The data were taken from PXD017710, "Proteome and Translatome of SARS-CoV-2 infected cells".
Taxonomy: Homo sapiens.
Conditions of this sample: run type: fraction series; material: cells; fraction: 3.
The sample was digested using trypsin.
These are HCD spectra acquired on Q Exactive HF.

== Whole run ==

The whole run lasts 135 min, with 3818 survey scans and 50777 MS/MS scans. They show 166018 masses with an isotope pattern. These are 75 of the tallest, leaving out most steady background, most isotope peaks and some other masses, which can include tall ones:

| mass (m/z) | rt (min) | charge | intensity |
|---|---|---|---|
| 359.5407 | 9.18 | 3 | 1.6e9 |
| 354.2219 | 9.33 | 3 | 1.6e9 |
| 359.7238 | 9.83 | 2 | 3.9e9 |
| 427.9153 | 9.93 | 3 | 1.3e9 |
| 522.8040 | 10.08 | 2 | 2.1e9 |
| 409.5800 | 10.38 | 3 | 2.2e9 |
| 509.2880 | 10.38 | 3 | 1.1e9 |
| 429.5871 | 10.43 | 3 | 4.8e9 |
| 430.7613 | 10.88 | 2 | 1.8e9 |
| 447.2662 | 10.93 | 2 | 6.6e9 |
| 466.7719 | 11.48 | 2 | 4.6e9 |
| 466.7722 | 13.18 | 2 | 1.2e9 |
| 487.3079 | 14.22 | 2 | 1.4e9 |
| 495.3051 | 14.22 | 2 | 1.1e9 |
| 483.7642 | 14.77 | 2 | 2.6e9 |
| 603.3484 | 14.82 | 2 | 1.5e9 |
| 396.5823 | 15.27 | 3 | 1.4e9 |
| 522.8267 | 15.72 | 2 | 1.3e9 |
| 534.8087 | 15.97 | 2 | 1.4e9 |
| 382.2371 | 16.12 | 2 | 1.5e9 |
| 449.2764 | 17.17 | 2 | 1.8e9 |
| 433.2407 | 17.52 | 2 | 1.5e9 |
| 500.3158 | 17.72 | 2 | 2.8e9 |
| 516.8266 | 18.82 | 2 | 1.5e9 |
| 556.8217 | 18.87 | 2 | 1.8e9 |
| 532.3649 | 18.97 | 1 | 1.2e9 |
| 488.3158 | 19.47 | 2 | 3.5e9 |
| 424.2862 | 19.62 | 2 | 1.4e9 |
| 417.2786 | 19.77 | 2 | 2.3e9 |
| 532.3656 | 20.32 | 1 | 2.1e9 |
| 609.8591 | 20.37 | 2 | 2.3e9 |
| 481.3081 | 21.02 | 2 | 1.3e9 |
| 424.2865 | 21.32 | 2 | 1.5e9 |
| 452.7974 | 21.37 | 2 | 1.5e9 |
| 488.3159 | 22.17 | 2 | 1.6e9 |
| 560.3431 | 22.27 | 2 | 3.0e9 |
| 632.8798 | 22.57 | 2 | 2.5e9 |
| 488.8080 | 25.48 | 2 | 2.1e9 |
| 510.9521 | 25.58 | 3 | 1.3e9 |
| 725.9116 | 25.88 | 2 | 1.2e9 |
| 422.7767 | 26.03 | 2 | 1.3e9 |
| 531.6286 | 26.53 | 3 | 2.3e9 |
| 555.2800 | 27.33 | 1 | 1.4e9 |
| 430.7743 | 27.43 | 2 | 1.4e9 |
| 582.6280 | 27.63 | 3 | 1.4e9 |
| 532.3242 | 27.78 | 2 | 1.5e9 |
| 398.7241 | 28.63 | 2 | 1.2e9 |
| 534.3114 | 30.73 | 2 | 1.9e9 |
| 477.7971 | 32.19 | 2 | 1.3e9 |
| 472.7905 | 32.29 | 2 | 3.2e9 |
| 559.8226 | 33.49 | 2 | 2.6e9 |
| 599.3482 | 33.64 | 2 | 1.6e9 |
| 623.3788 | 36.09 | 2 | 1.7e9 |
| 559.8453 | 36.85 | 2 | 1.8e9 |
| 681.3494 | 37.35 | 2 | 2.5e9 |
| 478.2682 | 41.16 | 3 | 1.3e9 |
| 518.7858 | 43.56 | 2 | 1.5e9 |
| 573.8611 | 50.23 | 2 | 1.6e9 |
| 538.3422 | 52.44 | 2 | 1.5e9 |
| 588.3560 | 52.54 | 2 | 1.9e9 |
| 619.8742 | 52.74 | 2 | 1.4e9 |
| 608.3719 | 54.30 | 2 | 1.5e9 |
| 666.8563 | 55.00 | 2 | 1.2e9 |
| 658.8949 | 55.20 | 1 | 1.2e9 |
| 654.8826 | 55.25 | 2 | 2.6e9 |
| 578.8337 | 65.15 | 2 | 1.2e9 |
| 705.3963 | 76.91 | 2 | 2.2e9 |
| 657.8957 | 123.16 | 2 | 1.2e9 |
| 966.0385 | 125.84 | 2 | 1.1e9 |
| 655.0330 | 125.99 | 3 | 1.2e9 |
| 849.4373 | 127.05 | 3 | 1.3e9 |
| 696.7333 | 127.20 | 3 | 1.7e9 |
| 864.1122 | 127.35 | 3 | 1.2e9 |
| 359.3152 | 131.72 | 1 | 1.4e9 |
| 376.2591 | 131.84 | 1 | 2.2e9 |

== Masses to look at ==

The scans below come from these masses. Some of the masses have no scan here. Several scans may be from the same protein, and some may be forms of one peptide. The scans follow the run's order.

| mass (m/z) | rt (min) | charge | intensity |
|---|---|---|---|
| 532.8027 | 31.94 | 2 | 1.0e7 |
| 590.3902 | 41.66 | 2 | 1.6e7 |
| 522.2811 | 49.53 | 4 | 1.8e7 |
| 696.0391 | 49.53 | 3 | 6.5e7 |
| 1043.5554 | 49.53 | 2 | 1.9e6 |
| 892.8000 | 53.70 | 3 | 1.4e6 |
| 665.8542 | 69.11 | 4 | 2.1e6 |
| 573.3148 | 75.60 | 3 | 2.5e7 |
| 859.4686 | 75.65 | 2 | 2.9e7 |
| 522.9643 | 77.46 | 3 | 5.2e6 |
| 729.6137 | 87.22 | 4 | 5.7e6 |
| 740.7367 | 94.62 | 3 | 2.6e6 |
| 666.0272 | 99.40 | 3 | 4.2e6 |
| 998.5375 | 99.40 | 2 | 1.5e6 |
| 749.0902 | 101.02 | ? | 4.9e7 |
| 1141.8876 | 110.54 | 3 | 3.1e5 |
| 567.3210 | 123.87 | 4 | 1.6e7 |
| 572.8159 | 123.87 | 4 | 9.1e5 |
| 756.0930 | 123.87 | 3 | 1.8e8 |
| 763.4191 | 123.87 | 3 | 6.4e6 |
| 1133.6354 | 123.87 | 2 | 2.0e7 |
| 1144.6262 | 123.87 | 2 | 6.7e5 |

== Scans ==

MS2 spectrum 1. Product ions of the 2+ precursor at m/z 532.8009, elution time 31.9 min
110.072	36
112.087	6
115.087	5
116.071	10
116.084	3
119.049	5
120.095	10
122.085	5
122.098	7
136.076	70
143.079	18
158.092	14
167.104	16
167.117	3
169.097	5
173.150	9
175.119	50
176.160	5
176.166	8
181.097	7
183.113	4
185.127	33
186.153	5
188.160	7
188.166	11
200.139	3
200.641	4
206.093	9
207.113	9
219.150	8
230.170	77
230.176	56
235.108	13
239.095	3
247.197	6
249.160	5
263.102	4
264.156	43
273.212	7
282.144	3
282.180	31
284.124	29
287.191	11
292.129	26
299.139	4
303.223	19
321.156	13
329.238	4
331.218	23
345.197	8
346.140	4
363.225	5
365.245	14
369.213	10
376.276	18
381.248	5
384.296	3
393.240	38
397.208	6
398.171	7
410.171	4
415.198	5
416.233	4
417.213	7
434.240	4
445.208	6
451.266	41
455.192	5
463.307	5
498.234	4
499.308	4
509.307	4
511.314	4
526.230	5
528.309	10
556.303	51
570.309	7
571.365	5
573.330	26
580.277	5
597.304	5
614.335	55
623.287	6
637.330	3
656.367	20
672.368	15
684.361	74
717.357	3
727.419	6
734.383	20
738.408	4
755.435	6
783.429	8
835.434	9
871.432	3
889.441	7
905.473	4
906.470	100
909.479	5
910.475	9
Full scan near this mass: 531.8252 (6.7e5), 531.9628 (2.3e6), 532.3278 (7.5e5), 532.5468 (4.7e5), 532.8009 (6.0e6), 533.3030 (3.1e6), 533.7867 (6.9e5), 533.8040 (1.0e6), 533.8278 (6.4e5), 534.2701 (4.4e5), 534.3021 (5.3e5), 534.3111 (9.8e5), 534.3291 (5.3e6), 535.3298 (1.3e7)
Identified fragments: 112.087: imm R-NH3, 136.076: imm Y, 158.092: y1-NH3, 175.119: y1, 230.170: intact tag, 284.124: int. PAD, 303.223: a1, 321.156: y2-NH3, 331.218: b1, 397.208: int. PADI, 434.240: y3-NH3, 451.266: y3, 499.308: b3, 614.335: b4, 637.330: y5, 717.357: y6-NH3, 727.419: b5, 734.383: y6
Rank 1: [TMT6plex]-TPADIYR
Estimated confidence: 0.80
Protein: Unconventional prefoldin RPB5 interactor 1 (URI1, O94763), if the peptide is right

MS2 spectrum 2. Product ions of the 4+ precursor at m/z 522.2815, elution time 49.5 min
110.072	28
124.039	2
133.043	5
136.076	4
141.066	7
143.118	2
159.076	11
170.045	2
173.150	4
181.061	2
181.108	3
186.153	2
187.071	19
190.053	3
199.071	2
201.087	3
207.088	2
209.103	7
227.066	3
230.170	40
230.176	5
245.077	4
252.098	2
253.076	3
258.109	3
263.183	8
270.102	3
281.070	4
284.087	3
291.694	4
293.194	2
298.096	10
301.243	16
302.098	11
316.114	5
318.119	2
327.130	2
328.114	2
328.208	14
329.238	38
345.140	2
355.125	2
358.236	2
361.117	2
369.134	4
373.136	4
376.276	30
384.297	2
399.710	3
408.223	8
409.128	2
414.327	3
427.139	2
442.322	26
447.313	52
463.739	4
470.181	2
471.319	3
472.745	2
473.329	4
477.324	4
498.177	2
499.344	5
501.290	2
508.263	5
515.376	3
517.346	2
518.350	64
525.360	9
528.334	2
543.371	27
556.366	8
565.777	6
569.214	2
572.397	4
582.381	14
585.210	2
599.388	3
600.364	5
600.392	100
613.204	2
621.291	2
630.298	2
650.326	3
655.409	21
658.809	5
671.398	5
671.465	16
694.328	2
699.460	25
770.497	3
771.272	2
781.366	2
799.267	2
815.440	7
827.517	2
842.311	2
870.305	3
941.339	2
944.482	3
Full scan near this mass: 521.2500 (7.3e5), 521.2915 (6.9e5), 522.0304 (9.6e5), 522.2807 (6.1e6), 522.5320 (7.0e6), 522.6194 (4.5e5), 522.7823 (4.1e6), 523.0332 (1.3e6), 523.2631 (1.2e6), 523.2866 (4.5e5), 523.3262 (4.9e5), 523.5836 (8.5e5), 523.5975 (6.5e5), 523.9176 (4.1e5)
Identified fragments: 110.072: imm H, 133.043: imm C(cam), 141.066: int. TG-H2O, 159.076: int. TG, 181.108: int. HA-CO, 187.071: int. GE, 201.087: int. AE, 209.103: int. HA, 227.066: int. ED-H2O, 230.170: intact tag, 245.077: int. ED, 258.109: int. AGE, 270.102: int. C[Carbamidomethyl]H-CO, 284.087: int. GED-H2O, 298.096: int. C[Carbamidomethyl]H, 301.243: a1, 302.098: int. GED, 316.114: int. EDA, 328.208: y4++, 329.238: b1, 361.117: int. AEC[Carbamidomethyl], 369.134: int. C[Carbamidomethyl]HA, 373.136: int. AGED, 376.276: y1, 399.710: y5-NH3++, 408.223: y5++, 409.128: int. EC[Carbamidomethyl]H-H2O, 414.327: a2, 427.139: int. EC[Carbamidomethyl]H, 442.322: b2, 447.313: y2, 463.739: y6-H2O++, 472.745: y6++, 498.177: int. AEC[Carbamidomethyl]H, 508.263: y7++, 515.376: a3, 518.350: y3, 525.360: b3-H2O, 543.371: b3, 565.777: y8++, 572.397: a4, 582.381: b4-H2O, 600.392: b4, 621.291: y9-H2O++, 630.298: y9++, 655.409: y4, 658.809: y10++, 671.465: a5, 694.328: y11++, 699.460: b5, 770.497: b6, 815.440: y5, 827.517: b7, 944.482: y6
Rank 1: [TMT6plex]-VLTGVAGEDAEC[Carbamidomethyl]HAAK[TMT6plex]
Estimated confidence: 0.99
Protein: Importin-7 (IPO7, O95373)

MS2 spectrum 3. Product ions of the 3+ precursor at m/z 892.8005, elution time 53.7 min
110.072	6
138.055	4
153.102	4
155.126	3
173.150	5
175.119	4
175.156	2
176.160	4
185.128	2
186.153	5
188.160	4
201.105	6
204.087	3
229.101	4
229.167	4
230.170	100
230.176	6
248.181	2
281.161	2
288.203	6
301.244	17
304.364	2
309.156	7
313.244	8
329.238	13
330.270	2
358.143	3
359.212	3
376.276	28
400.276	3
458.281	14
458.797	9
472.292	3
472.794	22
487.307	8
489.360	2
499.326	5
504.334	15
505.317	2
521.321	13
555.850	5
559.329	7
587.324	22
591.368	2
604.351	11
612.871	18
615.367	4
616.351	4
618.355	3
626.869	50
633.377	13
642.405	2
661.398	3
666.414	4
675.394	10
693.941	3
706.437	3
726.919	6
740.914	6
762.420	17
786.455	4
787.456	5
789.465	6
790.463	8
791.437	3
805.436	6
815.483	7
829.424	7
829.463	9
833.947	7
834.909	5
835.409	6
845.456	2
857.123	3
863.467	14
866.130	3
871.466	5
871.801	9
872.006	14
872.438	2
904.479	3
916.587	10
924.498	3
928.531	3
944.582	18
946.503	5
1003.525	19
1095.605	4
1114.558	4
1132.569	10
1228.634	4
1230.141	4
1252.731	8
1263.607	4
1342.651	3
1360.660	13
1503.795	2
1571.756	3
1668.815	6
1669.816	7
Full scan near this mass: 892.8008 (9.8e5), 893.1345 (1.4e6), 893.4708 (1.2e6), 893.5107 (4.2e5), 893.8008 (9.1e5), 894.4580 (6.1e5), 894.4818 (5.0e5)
Identified fragments: 230.170: intact tag, 301.244: a1, 309.156: int. PPN, 329.238: b1, 358.143: int. PME, 376.276: y1, 458.281: b2, 472.794: b4++, 487.307: y2-NH3, 504.334: y2, 521.321: b5++, 559.329: a3, 587.324: b3, 615.367: y3-H2O, 616.351: y3-NH3, 618.355: b7-NH3++, 626.869: b7++, 633.377: y3, 666.414: int. K[TMT6plex]PPN, 675.394: b8++, 740.914: b9++, 762.420: y4, 805.436: b10++, 833.947: b11++, 845.456: y5-H2O, 863.467: y5, 871.466: precursor-CH4SO+++, 871.801: precursor-CH4SO+++ M+1, 916.587: a4, 944.582: b4, 946.503: y6-CH4SO, 1003.525: y7-CH4SO, 1132.569: y8-CH4SO, 1252.731: b7, 1263.607: y9-CH4SO, 1360.660: y10-CH4SO, 1571.756: y12-CH4SO, 1668.815: y13-CH4SO, 1669.816: y13-CH4SO M+1
Rank 1: [TMT6plex]-VEEK[TMT6plex]PPNPMEGM[Oxidation]TEEQK[TMT6plex]
Estimated confidence: 0.99
Protein: Chaperone Ric-8A (RIC8A, Q9NPQ8)

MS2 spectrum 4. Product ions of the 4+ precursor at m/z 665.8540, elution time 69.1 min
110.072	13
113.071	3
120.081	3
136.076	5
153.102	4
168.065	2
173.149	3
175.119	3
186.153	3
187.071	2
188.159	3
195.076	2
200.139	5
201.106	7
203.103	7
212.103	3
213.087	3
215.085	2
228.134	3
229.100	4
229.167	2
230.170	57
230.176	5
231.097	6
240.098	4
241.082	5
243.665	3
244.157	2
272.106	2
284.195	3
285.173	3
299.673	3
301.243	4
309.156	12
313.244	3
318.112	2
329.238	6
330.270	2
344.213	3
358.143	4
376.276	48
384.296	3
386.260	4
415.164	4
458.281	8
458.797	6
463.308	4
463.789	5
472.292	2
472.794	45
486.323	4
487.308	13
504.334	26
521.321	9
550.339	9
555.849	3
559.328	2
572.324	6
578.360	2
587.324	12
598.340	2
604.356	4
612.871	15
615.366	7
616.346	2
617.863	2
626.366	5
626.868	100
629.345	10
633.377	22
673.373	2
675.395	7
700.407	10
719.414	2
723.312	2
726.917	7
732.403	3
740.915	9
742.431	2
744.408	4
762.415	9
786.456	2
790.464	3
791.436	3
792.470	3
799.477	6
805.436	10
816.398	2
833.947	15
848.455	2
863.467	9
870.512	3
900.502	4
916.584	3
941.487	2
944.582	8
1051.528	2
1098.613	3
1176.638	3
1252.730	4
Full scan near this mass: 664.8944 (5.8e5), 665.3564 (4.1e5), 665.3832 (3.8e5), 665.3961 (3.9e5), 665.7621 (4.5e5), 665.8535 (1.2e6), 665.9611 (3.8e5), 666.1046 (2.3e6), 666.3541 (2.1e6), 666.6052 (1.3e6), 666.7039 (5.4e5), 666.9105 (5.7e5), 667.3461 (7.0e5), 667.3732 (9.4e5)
Against scan 3, the neutral mass is about 15.99 Da lighter. Recurring here: that scan's b9++, b10++, b11++, y1, y2, y3, y4 and y5.
Identified fragments: 187.071: int. EG, 201.106: int. PM-CO, 203.103: int. TE-CO, 212.103: int. PN, 213.087: int. TE-H2O, 229.100: int. PM, 230.170: intact tag, 231.097: int. TE, 244.157: y2-NH3++, 301.243: a1, 309.156: int. PPN, 318.112: int. MEG, 329.238: b1, 358.143: int. PME, 376.276: y1, 415.164: int. PMEG, 458.281: b2, 463.789: b4-H2O++, 472.794: b4++, 486.323: y2-H2O, 487.308: y2-NH3, 504.334: y2, 521.321: b5++, 559.328: a3, 587.324: b3, 615.366: y3-H2O, 616.346: y3-NH3, 617.863: b7-H2O++, 626.868: b7++, 633.377: y3, 675.395: b8++, 732.403: b9-NH3++, 740.915: b9++, 744.408: y4-H2O, 762.415: y4, 805.436: b10++, 833.947: b11++, 863.467: y5, 916.584: a4, 944.582: b4, 1051.528: y7, 1252.730: b7
Rank 1: [TMT6plex]-VEEK[TMT6plex]PPNPMEGMTEEQK[TMT6plex]
Estimated confidence: 0.99
Protein: Chaperone Ric-8A (RIC8A, Q9NPQ8)
Further peaks fit a co-eluting peptide: [TMT6plex]-VENTLNIHEDLDK[TMT6plex] (3+, m/z 666.70): 572.324: b3, 673.373: b4, 719.414: y4, 786.456: b5, 848.455: y5, 900.502: b6

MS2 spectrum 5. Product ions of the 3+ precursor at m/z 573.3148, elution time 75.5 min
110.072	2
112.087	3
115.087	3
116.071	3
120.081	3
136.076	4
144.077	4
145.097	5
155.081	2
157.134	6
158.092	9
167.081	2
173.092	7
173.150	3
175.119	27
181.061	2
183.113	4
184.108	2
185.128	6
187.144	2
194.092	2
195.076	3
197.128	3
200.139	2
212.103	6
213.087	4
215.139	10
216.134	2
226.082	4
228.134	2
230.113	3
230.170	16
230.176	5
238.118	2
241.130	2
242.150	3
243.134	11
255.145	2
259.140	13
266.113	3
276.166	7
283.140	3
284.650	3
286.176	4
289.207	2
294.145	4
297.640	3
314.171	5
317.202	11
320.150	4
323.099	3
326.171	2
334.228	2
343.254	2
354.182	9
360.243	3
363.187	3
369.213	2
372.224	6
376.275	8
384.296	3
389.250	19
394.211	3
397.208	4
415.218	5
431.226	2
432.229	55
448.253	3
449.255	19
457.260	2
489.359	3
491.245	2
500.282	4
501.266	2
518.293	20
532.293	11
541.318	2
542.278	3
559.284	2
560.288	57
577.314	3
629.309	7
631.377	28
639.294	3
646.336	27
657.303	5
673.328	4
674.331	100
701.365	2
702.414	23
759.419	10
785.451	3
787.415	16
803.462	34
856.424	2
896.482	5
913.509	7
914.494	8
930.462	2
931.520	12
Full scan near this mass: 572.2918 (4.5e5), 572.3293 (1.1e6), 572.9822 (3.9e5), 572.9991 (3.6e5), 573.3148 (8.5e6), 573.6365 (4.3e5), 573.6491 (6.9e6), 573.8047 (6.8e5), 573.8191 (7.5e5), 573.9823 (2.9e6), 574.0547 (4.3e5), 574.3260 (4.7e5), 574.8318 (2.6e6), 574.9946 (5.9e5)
Identified fragments: 112.087: imm R-NH3, 145.097: int. TA-CO, 155.081: int. TA-H2O, 157.134: int. AL-CO, 158.092: y1-NH3, 173.092: int. TA, 175.119: y1, 185.128: int. AL, 187.144: int. LT-CO, 197.128: int. LT-H2O, 200.139: int. NL-CO, 212.103: int. QT-H2O, 215.139: int. LT, 228.134: int. NL, 230.113: int. QT, 230.170: intact tag, 242.150: int. LQ, 243.134: int. LE, 259.140: y2-NH3, 276.166: y2, 286.176: int. TAL, 289.207: a1, 314.171: int. ALE, 317.202: b1, 372.224: y3-NH3, 389.250: y3, 415.218: int. TALE, 432.229: b2, 457.260: y8-H2O++, 500.282: y4-H2O, 501.266: y4-NH3, 518.293: y4, 532.293: a3, 542.278: b3-H2O, 560.288: b3, 631.377: y5, 646.336: a4, 657.303: b4-NH3, 674.331: b4, 701.365: y12++, 702.414: y6, 759.419: a5, 785.451: y7-H2O, 787.415: b5, 803.462: y7, 913.509: y8-H2O, 914.494: y8-NH3, 931.520: y8
Rank 1: [TMT6plex]-SDQNLQTALELTR
Estimated confidence: 0.99
Protein: Importin-7 (IPO7, O95373)

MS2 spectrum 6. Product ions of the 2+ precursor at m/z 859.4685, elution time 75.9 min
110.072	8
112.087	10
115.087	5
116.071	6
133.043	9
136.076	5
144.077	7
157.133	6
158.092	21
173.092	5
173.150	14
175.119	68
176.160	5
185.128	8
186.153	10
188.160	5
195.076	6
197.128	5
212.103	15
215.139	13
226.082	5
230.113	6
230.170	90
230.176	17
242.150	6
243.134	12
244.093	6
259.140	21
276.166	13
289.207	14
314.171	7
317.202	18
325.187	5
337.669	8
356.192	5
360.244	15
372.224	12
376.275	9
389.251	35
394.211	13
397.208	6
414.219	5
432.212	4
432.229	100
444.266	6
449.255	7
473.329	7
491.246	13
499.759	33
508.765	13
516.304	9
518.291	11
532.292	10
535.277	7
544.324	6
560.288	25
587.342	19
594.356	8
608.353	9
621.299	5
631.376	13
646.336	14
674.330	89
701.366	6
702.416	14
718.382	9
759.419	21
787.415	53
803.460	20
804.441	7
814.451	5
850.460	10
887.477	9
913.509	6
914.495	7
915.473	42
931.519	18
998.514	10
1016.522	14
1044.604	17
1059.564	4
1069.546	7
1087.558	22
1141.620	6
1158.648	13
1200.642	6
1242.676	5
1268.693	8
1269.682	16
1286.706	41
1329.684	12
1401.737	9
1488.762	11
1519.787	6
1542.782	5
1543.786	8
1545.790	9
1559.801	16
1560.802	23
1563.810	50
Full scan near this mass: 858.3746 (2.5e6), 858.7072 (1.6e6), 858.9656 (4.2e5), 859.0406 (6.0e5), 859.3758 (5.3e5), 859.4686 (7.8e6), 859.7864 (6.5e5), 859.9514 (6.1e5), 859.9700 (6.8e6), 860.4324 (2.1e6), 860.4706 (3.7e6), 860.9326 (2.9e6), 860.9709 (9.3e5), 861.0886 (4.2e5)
The same neutral mass as scan 5, at another charge and at about the same time. The peaks in common include that scan's y2, y3, y4, y5, y6, y7, y8 and y12++.
Identified fragments: 112.087: imm R-NH3, 157.133: int. AL-CO, 158.092: y1-NH3, 173.092: int. TA, 175.119: y1, 185.128: int. AL, 197.128: int. LT-H2O, 212.103: int. QT-H2O, 215.139: int. LT, 230.113: int. QT, 230.170: intact tag, 242.150: int. LQ, 243.134: int. LE, 244.093: int. DQ, 259.140: y2-NH3, 276.166: y2, 289.207: a1, 314.171: int. ALE, 317.202: b1, 356.192: int. QNL, 372.224: y3-NH3, 389.251: y3, 414.219: b2-H2O, 432.229: b2, 518.291: y4, 532.292: a3, 560.288: b3, 631.376: y5, 646.336: a4, 674.330: b4, 701.366: y12++, 702.416: y6, 759.419: a5, 787.415: b5, 803.460: y7, 850.460: precursor-H2O++, 887.477: a6, 913.509: y8-H2O, 914.495: y8-NH3, 915.473: b6, 931.519: y8, 998.514: b7-H2O, 1016.522: b7, 1044.604: y9, 1059.564: a8, 1069.546: b8-H2O, 1087.558: b8, 1141.620: y10-NH3, 1158.648: y10, 1200.642: b9, 1268.693: y11-H2O, 1269.682: y11-NH3, 1286.706: y11, 1329.684: b10, 1401.737: y12
Rank 1: [TMT6plex]-SDQNLQTALELTR
Estimated confidence: 0.99
Protein: Importin-7 (IPO7, O95373)

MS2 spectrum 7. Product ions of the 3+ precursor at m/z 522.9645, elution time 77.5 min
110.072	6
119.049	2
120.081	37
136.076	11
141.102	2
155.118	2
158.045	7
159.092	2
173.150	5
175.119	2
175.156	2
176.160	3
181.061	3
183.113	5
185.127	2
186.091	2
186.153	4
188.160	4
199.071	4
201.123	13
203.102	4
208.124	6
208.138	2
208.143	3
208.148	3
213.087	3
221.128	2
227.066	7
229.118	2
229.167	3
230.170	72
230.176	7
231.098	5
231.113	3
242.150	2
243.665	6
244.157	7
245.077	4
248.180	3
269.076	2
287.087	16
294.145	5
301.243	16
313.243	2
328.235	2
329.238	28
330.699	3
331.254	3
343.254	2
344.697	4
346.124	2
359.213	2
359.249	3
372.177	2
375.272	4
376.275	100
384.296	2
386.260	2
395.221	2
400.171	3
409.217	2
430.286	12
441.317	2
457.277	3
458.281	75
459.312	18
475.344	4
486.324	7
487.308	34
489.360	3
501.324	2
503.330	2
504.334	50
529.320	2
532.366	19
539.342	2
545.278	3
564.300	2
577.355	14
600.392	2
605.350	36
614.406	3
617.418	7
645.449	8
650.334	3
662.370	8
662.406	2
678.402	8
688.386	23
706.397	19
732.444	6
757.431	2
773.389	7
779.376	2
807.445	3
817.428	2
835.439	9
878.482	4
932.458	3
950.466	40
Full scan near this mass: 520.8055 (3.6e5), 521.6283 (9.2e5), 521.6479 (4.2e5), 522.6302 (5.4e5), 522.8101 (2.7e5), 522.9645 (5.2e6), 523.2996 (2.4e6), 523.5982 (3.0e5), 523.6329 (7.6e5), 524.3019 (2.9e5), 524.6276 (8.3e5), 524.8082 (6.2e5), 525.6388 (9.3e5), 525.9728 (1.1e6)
Identified fragments: 120.081: imm F, 201.123: int. DL-CO, 203.102: int. TE-CO, 213.087: int. TE-H2O, 227.066: int. ED-H2O, 229.118: int. DL, 230.170: intact tag, 231.098: int. TE, 242.150: int. LQ, 244.157: y2-NH3++, 245.077: int. ED, 301.243: a1, 329.238: b1, 346.124: int. TED, 359.249: y1-NH3, 376.275: y1, 430.286: a2, 458.281: b2, 486.324: y2-H2O, 487.308: y2-NH3, 504.334: y2, 577.355: a3, 600.392: y3-NH3, 605.350: b3, 617.418: y3, 678.402: a4, 688.386: b4-H2O, 706.397: b4, 732.444: y4, 807.445: a5, 817.428: b5-H2O, 835.439: b5, 932.458: b6-H2O, 950.466: b6
Rank 1: [TMT6plex]-VEFTEDLQK[TMT6plex]
Estimated confidence: 0.99
Protein: Unconventional prefoldin RPB5 interactor 1 (URI1, O94763)

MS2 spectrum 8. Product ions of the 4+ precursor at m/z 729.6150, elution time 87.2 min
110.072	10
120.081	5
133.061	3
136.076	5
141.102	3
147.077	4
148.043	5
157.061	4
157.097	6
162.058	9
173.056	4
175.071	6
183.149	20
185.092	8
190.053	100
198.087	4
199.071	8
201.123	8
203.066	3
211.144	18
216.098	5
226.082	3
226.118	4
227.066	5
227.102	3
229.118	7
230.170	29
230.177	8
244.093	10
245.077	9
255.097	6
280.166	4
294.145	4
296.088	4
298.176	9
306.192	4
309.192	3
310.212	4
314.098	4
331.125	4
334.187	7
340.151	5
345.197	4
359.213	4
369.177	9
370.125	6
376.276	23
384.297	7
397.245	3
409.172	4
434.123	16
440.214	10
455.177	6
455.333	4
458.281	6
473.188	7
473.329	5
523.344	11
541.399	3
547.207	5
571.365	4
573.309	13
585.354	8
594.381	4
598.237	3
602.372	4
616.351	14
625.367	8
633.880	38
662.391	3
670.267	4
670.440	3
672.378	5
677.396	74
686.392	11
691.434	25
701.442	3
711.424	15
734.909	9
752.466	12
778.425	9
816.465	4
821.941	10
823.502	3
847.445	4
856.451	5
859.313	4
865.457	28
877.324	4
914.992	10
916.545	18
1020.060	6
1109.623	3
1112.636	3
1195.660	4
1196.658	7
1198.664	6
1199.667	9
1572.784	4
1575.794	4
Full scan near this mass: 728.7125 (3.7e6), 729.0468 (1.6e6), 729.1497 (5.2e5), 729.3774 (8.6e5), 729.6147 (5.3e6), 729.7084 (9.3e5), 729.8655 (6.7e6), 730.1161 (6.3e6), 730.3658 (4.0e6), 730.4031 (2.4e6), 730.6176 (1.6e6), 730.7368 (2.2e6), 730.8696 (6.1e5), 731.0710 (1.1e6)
Identified fragments: 120.081: imm F, 147.077: int. SS-CO, 157.061: int. SS-H2O, 157.097: int. SP-CO, 162.058: a1, 175.071: int. SS, 183.149: int. PL-CO, 185.092: int. SP, 190.053: b1, 198.087: int. QS-H2O, 201.123: int. DL-CO, 203.066: int. SD, 211.144: int. PL, 216.098: int. QS, 226.118: int. PQ, 227.066: int. ED-H2O, 229.118: int. DL, 230.170: intact tag, 244.093: int. DQ, 245.077: int. ED, 255.097: b2-CH4SO, 280.166: int. SPL-H2O, 298.176: int. SPL, 310.212: int. PLV, 331.125: int. DQS, 370.125: b3-CH4SO, 376.276: y1, 397.245: int. SPLV, 434.123: b3, 473.188: int. EDLD, 523.344: y2, 547.207: b4, 585.354: y8++, 594.381: y3, 598.237: b5-CH4SO, 625.367: y9-NH3++, 633.880: y9++, 677.396: y10++, 691.434: y4, 734.909: y11++, 778.425: y12++, 821.941: y13++, 856.451: y14-H2O++, 859.313: b7-H2O, 865.457: y14++, 877.324: b7, 914.992: y15++, 916.545: y6, 1020.060: y17++
Rank 1: [Acetyl]-M[Oxidation]EDLDQSPLVSSSDSPPRPQPAFK[TMT6plex]
Estimated confidence: 0.99
Protein: Reticulon-4 (RTN4, Q9NQC3)

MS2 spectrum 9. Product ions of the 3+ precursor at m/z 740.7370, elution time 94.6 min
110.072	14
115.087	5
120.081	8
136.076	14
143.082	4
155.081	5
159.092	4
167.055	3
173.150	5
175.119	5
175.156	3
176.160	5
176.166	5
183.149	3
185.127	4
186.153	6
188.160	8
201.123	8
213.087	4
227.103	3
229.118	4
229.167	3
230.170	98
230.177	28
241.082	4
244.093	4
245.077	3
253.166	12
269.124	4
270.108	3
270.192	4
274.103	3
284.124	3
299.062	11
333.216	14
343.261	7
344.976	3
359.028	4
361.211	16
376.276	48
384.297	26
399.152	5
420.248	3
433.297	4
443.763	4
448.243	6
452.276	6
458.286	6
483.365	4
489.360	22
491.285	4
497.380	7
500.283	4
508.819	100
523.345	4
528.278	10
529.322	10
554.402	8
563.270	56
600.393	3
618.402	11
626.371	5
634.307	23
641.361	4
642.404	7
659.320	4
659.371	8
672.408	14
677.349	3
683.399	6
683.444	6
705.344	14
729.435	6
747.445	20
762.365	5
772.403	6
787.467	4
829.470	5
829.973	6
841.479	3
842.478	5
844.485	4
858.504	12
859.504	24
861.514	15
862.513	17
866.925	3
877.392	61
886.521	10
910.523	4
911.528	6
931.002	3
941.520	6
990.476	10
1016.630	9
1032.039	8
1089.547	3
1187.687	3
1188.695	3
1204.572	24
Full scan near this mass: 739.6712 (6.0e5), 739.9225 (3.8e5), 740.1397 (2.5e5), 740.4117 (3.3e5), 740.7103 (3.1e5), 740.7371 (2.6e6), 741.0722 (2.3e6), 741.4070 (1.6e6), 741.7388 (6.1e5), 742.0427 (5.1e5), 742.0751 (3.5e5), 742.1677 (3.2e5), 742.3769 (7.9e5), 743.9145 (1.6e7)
Identified fragments: 115.087: int. AA-CO, 143.082: int. AA, 201.123: int. DI-CO, 229.118: int. DI, 230.170: intact tag, 244.093: int. AGD, 270.192: int. IR, 274.103: int. SDA, 333.216: a1, 361.211: b1, 376.276: y1, 420.248: a2, 443.763: y5-NH3++, 448.243: b2, 452.276: y5++, 489.360: y2, 508.819: y6++, 528.278: int. IREE, 563.270: b3, 600.393: y3-H2O, 618.402: y3, 634.307: b4, 672.408: y9++, 677.349: a5, 705.344: b5, 729.435: y4-H2O, 747.445: y4, 762.365: b6, 829.470: y13++, 829.973: y13++ M+1, 877.392: b7, 886.521: y5-NH3, 990.476: b8, 1016.630: y6, 1089.547: b9, 1204.572: b10
Rank 1: [TMT6plex]-MSDAAGDIVDIREEIK[TMT6plex]
Estimated confidence: 0.99
Protein: Unconventional prefoldin RPB5 interactor 1 (URI1, O94763)

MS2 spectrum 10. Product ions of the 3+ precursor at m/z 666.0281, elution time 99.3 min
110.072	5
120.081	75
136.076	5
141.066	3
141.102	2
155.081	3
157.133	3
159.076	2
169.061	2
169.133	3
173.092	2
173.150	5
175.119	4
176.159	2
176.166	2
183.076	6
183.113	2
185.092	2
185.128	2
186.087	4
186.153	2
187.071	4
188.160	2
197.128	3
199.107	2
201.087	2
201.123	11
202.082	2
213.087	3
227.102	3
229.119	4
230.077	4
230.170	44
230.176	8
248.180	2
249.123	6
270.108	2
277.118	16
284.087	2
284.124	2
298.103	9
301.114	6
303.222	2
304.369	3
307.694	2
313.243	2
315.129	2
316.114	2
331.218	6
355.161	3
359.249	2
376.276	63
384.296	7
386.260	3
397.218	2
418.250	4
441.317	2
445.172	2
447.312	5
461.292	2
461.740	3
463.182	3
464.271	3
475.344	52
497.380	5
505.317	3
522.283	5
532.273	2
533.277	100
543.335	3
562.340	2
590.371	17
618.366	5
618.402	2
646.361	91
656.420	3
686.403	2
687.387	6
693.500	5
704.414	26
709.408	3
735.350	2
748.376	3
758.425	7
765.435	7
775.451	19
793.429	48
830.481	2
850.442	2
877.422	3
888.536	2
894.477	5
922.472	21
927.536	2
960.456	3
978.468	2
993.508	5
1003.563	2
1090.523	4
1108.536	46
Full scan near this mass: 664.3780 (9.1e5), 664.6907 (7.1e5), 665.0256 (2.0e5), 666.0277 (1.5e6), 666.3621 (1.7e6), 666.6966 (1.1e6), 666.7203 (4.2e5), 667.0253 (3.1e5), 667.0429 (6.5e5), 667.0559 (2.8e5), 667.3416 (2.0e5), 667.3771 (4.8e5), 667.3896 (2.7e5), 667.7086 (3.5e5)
Identified fragments: 120.081: imm F, 157.133: int. IA-CO, 159.076: int. AD-CO, 173.092: int. EA-CO, 183.076: int. EA-H2O, 185.128: int. IA, 186.087: int. AN, 187.071: int. AD, 201.087: int. EA, 201.123: int. DI-CO, 202.082: int. ND-CO, 229.119: int. DI, 230.077: int. ND, 230.170: intact tag, 249.123: int. FE-CO, 277.118: int. FE, 298.103: int. EAD-H2O, 301.114: int. AND, 303.222: a1, 316.114: int. EAD, 331.218: b1, 359.249: y1-NH3, 376.276: y1, 418.250: b2, 463.182: int. FEAD, 475.344: y2, 533.277: b3, 590.371: y3, 618.366: a4, 646.361: b4, 686.403: y4-H2O, 687.387: y4-NH3, 704.414: y4, 758.425: y5-NH3, 765.435: a5, 775.451: y5, 793.429: b5, 888.536: y6, 894.477: a6, 922.472: b6, 993.508: b7, 1003.563: y7, 1090.523: b8-H2O, 1108.536: b8
Rank 1: [TMT6plex]-TSDIFEADIANDVK[TMT6plex]
Estimated confidence: 0.99
Protein: Unconventional prefoldin RPB5 interactor 1 (URI1, O94763)

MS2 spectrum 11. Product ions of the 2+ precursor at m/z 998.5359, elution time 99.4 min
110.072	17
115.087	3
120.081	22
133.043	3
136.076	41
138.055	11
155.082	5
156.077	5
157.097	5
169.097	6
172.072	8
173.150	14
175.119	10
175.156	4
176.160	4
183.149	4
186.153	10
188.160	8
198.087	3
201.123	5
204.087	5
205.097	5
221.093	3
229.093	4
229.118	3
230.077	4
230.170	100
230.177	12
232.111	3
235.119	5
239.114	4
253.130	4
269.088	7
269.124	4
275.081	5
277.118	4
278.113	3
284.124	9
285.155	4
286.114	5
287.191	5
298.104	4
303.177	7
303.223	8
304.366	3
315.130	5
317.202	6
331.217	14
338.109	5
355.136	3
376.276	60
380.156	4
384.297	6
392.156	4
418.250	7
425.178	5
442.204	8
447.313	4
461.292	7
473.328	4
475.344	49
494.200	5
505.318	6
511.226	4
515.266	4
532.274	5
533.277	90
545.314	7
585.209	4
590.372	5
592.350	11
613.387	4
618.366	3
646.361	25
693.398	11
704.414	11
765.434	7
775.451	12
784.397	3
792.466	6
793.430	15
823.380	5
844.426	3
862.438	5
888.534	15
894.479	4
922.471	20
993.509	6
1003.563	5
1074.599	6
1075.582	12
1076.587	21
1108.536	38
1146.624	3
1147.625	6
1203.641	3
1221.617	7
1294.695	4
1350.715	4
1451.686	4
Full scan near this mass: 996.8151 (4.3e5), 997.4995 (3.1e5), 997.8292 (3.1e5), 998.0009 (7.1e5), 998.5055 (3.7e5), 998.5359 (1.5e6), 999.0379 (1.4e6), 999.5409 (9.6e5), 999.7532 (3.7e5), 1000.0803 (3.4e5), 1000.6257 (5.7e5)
Same neutral mass as scan 10, at another charge and at about the same time. The peaks in common include that scan's b8, y1, y2, y3, y4, y5, y6 and y7.
Identified fragments: 120.081: imm F, 201.123: int. DI-CO, 229.118: int. DI, 230.077: int. ND, 230.170: intact tag, 277.118: int. FE, 303.223: a1, 331.217: b1, 376.276: y1, 418.250: b2, 475.344: y2, 515.266: b3-H2O, 533.277: b3, 590.372: y3, 618.366: a4, 646.361: b4, 704.414: y4, 765.434: a5, 775.451: y5, 793.430: b5, 888.534: y6, 894.479: a6, 922.471: b6, 993.509: b7, 1003.563: y7, 1074.599: y8, 1108.536: b8, 1203.641: y9, 1221.617: b9, 1350.715: y10
Rank 1: [TMT6plex]-TSDIFEADIANDVK[TMT6plex]
Estimated confidence: 0.99
Protein: Unconventional prefoldin RPB5 interactor 1 (URI1, O94763)

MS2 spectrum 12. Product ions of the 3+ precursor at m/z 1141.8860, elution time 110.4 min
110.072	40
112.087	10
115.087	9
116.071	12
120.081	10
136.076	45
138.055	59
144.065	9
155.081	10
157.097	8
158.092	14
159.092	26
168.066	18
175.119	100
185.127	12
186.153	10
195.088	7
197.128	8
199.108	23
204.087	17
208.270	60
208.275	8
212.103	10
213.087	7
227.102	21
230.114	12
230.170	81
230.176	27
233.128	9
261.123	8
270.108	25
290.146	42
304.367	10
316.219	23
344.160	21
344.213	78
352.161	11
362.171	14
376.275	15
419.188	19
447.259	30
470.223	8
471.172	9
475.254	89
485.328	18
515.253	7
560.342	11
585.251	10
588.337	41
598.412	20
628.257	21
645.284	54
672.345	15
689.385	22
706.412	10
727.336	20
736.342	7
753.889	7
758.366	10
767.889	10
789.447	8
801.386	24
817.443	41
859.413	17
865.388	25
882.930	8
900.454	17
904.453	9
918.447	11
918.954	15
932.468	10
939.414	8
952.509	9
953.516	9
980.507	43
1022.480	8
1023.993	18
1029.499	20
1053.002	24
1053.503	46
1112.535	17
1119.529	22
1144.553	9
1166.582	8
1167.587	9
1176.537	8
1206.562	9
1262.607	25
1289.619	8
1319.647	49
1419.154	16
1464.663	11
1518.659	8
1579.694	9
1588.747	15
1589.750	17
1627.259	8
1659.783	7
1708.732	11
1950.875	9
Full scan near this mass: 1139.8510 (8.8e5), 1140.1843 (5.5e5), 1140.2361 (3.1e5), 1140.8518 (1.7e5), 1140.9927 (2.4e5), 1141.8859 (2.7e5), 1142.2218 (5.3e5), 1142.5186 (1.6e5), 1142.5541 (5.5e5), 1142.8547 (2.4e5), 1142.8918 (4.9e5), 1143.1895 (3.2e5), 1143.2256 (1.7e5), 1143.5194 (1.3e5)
Identified fragments: 112.087: imm R-NH3, 136.076: imm Y, 155.081: int. PG, 158.092: y1-NH3, 159.092: imm W, 175.119: y1, 199.108: int. PE-CO, 212.103: int. TQ-H2O, 213.087: int. PD, 227.102: int. PE, 230.114: int. TQ, 230.170: intact tag, 233.128: int. PY-CO, 261.123: int. PY, 270.108: int. PGD, 290.146: y2, 316.219: a1, 344.160: int. PYT-H2O, 344.213: b1, 362.171: int. PYT, 419.188: y3, 447.259: a2, 470.223: int. PGDIS, 471.172: int. PEED, 475.254: b2, 560.342: a3, 588.337: b3, 628.257: y5-NH3, 645.284: y5, 689.385: b4, 758.366: y6, 767.889: b10++, 789.447: a5, 817.443: b5, 859.413: y7, 882.930: b12++, 918.447: b13++, 918.954: b13++ M+1, 952.509: a6, 953.516: a6 M+1, 980.507: b6, 1022.480: y8, 1053.002: b16++, 1053.503: b16++ M+1, 1119.529: y9, 1144.553: b18-NH3++, 1166.582: b7, 1167.587: b7 M+1, 1206.562: y10, 1319.647: y11, 1588.747: y14, 1589.750: y14 M+1, 1659.783: y15
Rank 1: [TMT6plex]-NMITQYWPDRETAPGDISPYTIPEEDR
Estimated confidence: 0.99
Protein: Importin-7 (IPO7, O95373)

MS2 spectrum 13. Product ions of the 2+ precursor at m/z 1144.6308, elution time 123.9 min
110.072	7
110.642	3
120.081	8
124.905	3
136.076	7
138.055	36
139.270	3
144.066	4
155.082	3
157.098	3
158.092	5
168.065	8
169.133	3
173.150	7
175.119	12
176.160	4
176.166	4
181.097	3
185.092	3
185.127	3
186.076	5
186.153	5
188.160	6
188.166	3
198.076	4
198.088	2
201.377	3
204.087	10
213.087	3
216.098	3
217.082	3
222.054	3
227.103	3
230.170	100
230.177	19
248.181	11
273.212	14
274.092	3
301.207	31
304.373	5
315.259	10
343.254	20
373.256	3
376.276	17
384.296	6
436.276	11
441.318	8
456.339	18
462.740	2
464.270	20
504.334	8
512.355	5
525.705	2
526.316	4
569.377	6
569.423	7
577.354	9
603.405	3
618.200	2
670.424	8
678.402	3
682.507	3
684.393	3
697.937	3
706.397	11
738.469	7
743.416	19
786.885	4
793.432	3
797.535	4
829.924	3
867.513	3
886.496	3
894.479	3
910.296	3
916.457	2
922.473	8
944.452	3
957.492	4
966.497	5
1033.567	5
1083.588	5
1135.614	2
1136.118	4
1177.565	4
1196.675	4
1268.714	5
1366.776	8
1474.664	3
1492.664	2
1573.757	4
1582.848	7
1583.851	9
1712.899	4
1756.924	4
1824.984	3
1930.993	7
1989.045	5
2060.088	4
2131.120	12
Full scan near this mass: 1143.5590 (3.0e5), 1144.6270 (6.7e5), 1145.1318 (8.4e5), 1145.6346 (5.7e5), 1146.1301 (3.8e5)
Identified fragments: 136.076: imm Y, 230.170: intact tag, 273.212: a1, 301.207: b1, 376.276: y1, 436.276: a2, 464.270: b2, 504.334: y2, 577.354: b3, 603.405: y3, 678.402: a4, 706.397: b4, 793.432: b5, 867.513: y5, 894.479: a6, 922.473: b6, 1083.588: y7, 1135.614: precursor-H2O++, 1136.118: precursor-NH3++, 1196.675: y8, 1366.776: y10, 1582.848: y12, 1583.851: y12 M+1, 1824.984: y14
Rank 1: [TMT6plex]-AYLESEVAISEELVQK[TMT6plex] + a sodium ion in place of a proton (+21.982 Da) (site open)
Estimated confidence: 0.90
Protein: Reticulon-4 (RTN4, Q9NQC3)

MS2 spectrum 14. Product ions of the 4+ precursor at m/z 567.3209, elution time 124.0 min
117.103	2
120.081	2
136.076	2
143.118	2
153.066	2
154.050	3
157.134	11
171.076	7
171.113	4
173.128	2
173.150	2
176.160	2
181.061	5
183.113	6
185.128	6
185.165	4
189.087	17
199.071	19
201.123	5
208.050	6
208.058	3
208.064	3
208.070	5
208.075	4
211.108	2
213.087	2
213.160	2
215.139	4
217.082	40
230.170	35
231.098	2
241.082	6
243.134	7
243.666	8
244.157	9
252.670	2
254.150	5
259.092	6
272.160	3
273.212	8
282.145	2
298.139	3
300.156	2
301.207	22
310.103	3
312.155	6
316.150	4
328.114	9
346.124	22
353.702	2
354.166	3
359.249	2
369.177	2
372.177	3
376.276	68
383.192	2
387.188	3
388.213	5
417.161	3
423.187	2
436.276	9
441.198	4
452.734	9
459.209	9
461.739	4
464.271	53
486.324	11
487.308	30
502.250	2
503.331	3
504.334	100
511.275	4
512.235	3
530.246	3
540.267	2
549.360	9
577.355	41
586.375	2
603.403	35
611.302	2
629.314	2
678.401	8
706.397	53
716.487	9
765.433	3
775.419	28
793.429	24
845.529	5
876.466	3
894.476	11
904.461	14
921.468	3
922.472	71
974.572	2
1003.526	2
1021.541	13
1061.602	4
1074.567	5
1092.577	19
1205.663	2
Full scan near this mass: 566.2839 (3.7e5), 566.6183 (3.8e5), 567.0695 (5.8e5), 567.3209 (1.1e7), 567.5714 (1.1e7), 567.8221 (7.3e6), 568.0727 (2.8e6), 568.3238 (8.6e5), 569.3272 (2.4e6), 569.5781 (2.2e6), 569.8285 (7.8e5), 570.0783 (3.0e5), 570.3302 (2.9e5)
Compared with scan 13, the neutral mass is about 21.99 Da lighter. The peaks in common include scan 13's b2, b3, b4, b5, b6, y1, y2 and y3. Shifted by that mass: that scan's y5 to 845.529, y7 to 1061.602.
Identified fragments: 136.076: imm Y, 143.118: int. VA-CO, 157.134: int. AI-CO, 171.113: int. VA, 173.128: int. IS-CO, 183.113: int. IS-H2O, 185.128: int. AI, 185.165: int. LV-CO, 189.087: int. ES-CO, 199.071: int. ES-H2O, 201.123: int. IS, 213.160: int. LV, 215.139: int. LE-CO, 217.082: int. ES, 230.170: intact tag, 231.098: int. EE-CO, 241.082: int. EE-H2O, 243.134: int. LE, 244.157: y2-NH3++, 252.670: y2++, 254.150: int. AIS-H2O, 259.092: int. EE, 272.160: int. AIS, 273.212: a1, 282.145: int. EVA-H2O, 298.139: int. SEV-H2O, 300.156: int. EVA, 301.207: b1, 316.150: int. SEV, 328.114: int. ESE-H2O, 346.124: int. ESE, 354.166: int. EEL-H2O, 359.249: y1-NH3, 372.177: int. EEL, 376.276: y1, 387.188: int. SEVA, 436.276: a2, 459.209: int. LESE, 464.271: b2, 486.324: y2-H2O, 487.308: y2-NH3, 504.334: y2, 549.360: a3, 577.355: b3, 586.375: y3-NH3, 603.403: y3, 678.401: a4, 706.397: b4, 716.487: y4, 765.433: a5, 775.419: b5-H2O, 793.429: b5, 845.529: y5, 894.476: a6, 904.461: b6-H2O, 922.472: b6, 974.572: y6, 1003.526: b7-H2O, 1021.541: b7, 1061.602: y7, 1074.567: b8-H2O, 1092.577: b8, 1205.663: b9
Rank 1: [TMT6plex]-AYLESEVAISEELVQK[TMT6plex]
Estimated confidence: 0.99
Protein: Reticulon-4 (RTN4, Q9NQC3)

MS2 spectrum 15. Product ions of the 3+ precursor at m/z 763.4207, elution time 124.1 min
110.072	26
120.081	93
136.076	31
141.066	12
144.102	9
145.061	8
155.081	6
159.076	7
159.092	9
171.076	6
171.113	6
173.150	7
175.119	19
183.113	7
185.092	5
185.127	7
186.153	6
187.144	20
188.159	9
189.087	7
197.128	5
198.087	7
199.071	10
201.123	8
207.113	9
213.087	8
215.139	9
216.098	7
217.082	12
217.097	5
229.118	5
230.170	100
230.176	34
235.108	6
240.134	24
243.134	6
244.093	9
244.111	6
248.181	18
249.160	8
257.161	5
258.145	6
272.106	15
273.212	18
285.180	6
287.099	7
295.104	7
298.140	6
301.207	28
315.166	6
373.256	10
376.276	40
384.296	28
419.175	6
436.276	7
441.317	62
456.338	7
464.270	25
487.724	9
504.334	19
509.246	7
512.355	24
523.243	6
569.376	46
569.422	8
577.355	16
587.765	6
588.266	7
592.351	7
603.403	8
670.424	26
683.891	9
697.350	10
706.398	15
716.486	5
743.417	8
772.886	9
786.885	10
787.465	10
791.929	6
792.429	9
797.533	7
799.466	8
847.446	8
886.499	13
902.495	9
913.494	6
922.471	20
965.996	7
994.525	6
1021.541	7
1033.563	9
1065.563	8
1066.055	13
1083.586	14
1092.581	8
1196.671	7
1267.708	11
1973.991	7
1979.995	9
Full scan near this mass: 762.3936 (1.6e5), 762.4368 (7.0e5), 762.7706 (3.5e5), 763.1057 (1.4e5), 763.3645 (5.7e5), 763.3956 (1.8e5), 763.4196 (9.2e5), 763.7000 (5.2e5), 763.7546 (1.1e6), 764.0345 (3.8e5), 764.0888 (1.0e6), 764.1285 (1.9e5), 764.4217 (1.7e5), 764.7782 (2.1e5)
Same neutral mass as scan 13, in a different charge state and at about the same time. A modification may sit on another residue here, which would move the fragments between the two sites. Recurring here: that scan's b3, b4, b6, y1, y2, y3, y7 and y8.
Identified fragments: 136.076: imm Y, 230.170: intact tag, 273.212: a1, 301.207: b1, 376.276: y1, 436.276: a2, 464.270: b2, 504.334: y2, 577.355: b3, 603.403: y3, 683.891: y10++, 706.398: b4, 716.486: y4, 791.929: y12++, 792.429: y12++ M+1, 847.446: y13-H2O++, 922.471: b6, 994.525: y15++, 1021.541: b7, 1083.586: y7, 1092.581: b8, 1196.671: y8, 1267.708: y9
Rank 1: [TMT6plex]-AYLESEVAISEELVQK[TMT6plex] and a sodium ion in place of a proton (+21.982 Da), position not fixed by the fragments
Estimated confidence: 0.90
Protein: Reticulon-4 (RTN4, Q9NQC3)

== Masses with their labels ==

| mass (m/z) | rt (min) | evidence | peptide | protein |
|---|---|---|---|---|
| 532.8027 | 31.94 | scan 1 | [TMT6plex]-TPADIYR (uncertain) | URI1, if the peptide is right |
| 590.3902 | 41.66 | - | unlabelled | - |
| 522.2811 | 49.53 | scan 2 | [TMT6plex]-VLTGVAGEDAEC[Carbamidomethyl]HAAK[TMT6plex] | IPO7 |
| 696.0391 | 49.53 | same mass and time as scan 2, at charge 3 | [TMT6plex]-VLTGVAGEDAEC[Carbamidomethyl]HAAK[TMT6plex] | IPO7 |
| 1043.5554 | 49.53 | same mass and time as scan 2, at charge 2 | [TMT6plex]-VLTGVAGEDAEC[Carbamidomethyl]HAAK[TMT6plex] | IPO7 |
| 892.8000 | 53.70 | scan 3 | [TMT6plex]-VEEK[TMT6plex]PPNPMEGM[Oxidation]TEEQK[TMT6plex] | RIC8A |
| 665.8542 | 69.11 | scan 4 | [TMT6plex]-VEEK[TMT6plex]PPNPMEGMTEEQK[TMT6plex] | RIC8A |
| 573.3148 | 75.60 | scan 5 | [TMT6plex]-SDQNLQTALELTR | IPO7 |
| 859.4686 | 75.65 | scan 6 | [TMT6plex]-SDQNLQTALELTR | IPO7 |
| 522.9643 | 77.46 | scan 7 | [TMT6plex]-VEFTEDLQK[TMT6plex] | URI1 |
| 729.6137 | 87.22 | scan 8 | [Acetyl]-M[Oxidation]EDLDQSPLVSSSDSPPRPQPAFK[TMT6plex] | RTN4 |
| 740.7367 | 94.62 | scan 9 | [TMT6plex]-MSDAAGDIVDIREEIK[TMT6plex] | URI1 |
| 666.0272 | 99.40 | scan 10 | [TMT6plex]-TSDIFEADIANDVK[TMT6plex] | URI1 |
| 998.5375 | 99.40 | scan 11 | [TMT6plex]-TSDIFEADIANDVK[TMT6plex] | URI1 |
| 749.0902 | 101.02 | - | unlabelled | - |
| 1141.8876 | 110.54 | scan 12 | [TMT6plex]-NMITQYWPDRETAPGDISPYTIPEEDR | IPO7 |
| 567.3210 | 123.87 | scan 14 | [TMT6plex]-AYLESEVAISEELVQK[TMT6plex] | RTN4 |
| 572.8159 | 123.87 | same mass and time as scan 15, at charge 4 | [TMT6plex]-AYLESEVAISEELVQK[TMT6plex] and a sodium ion in place of a proton (+21.982 Da), position not fixed by the fragments | RTN4 |
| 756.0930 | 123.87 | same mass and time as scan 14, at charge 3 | [TMT6plex]-AYLESEVAISEELVQK[TMT6plex] | RTN4 |
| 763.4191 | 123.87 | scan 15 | [TMT6plex]-AYLESEVAISEELVQK[TMT6plex] and a sodium ion in place of a proton (+21.982 Da), position not fixed by the fragments | RTN4 |
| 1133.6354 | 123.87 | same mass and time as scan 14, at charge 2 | [TMT6plex]-AYLESEVAISEELVQK[TMT6plex] | RTN4 |
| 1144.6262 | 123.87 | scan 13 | [TMT6plex]-AYLESEVAISEELVQK[TMT6plex] with a sodium ion in place of a proton (+21.982 Da); the site is not settled | RTN4 |

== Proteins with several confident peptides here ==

- Scans 2, 5, 6 and 12: 3 peptides of Importin-7 (IPO7, O95373). These scans cover residues 62-88, 490-502 and 725-740 of its 1038 residues.
- Scans 7, 9, 10 and 11: 3 peptides of Unconventional prefoldin RPB5 interactor 1 (URI1, O94763). These scans cover residues 142-166 and 187-200 of its 535 residues. Scan 1 may belong here too.
- Scans 8, 13, 14 and 15: 2 peptides of Reticulon-4 (RTN4, Q9NQC3). These scans cover residues 1-24 and 1075-1090 of its 1192 residues.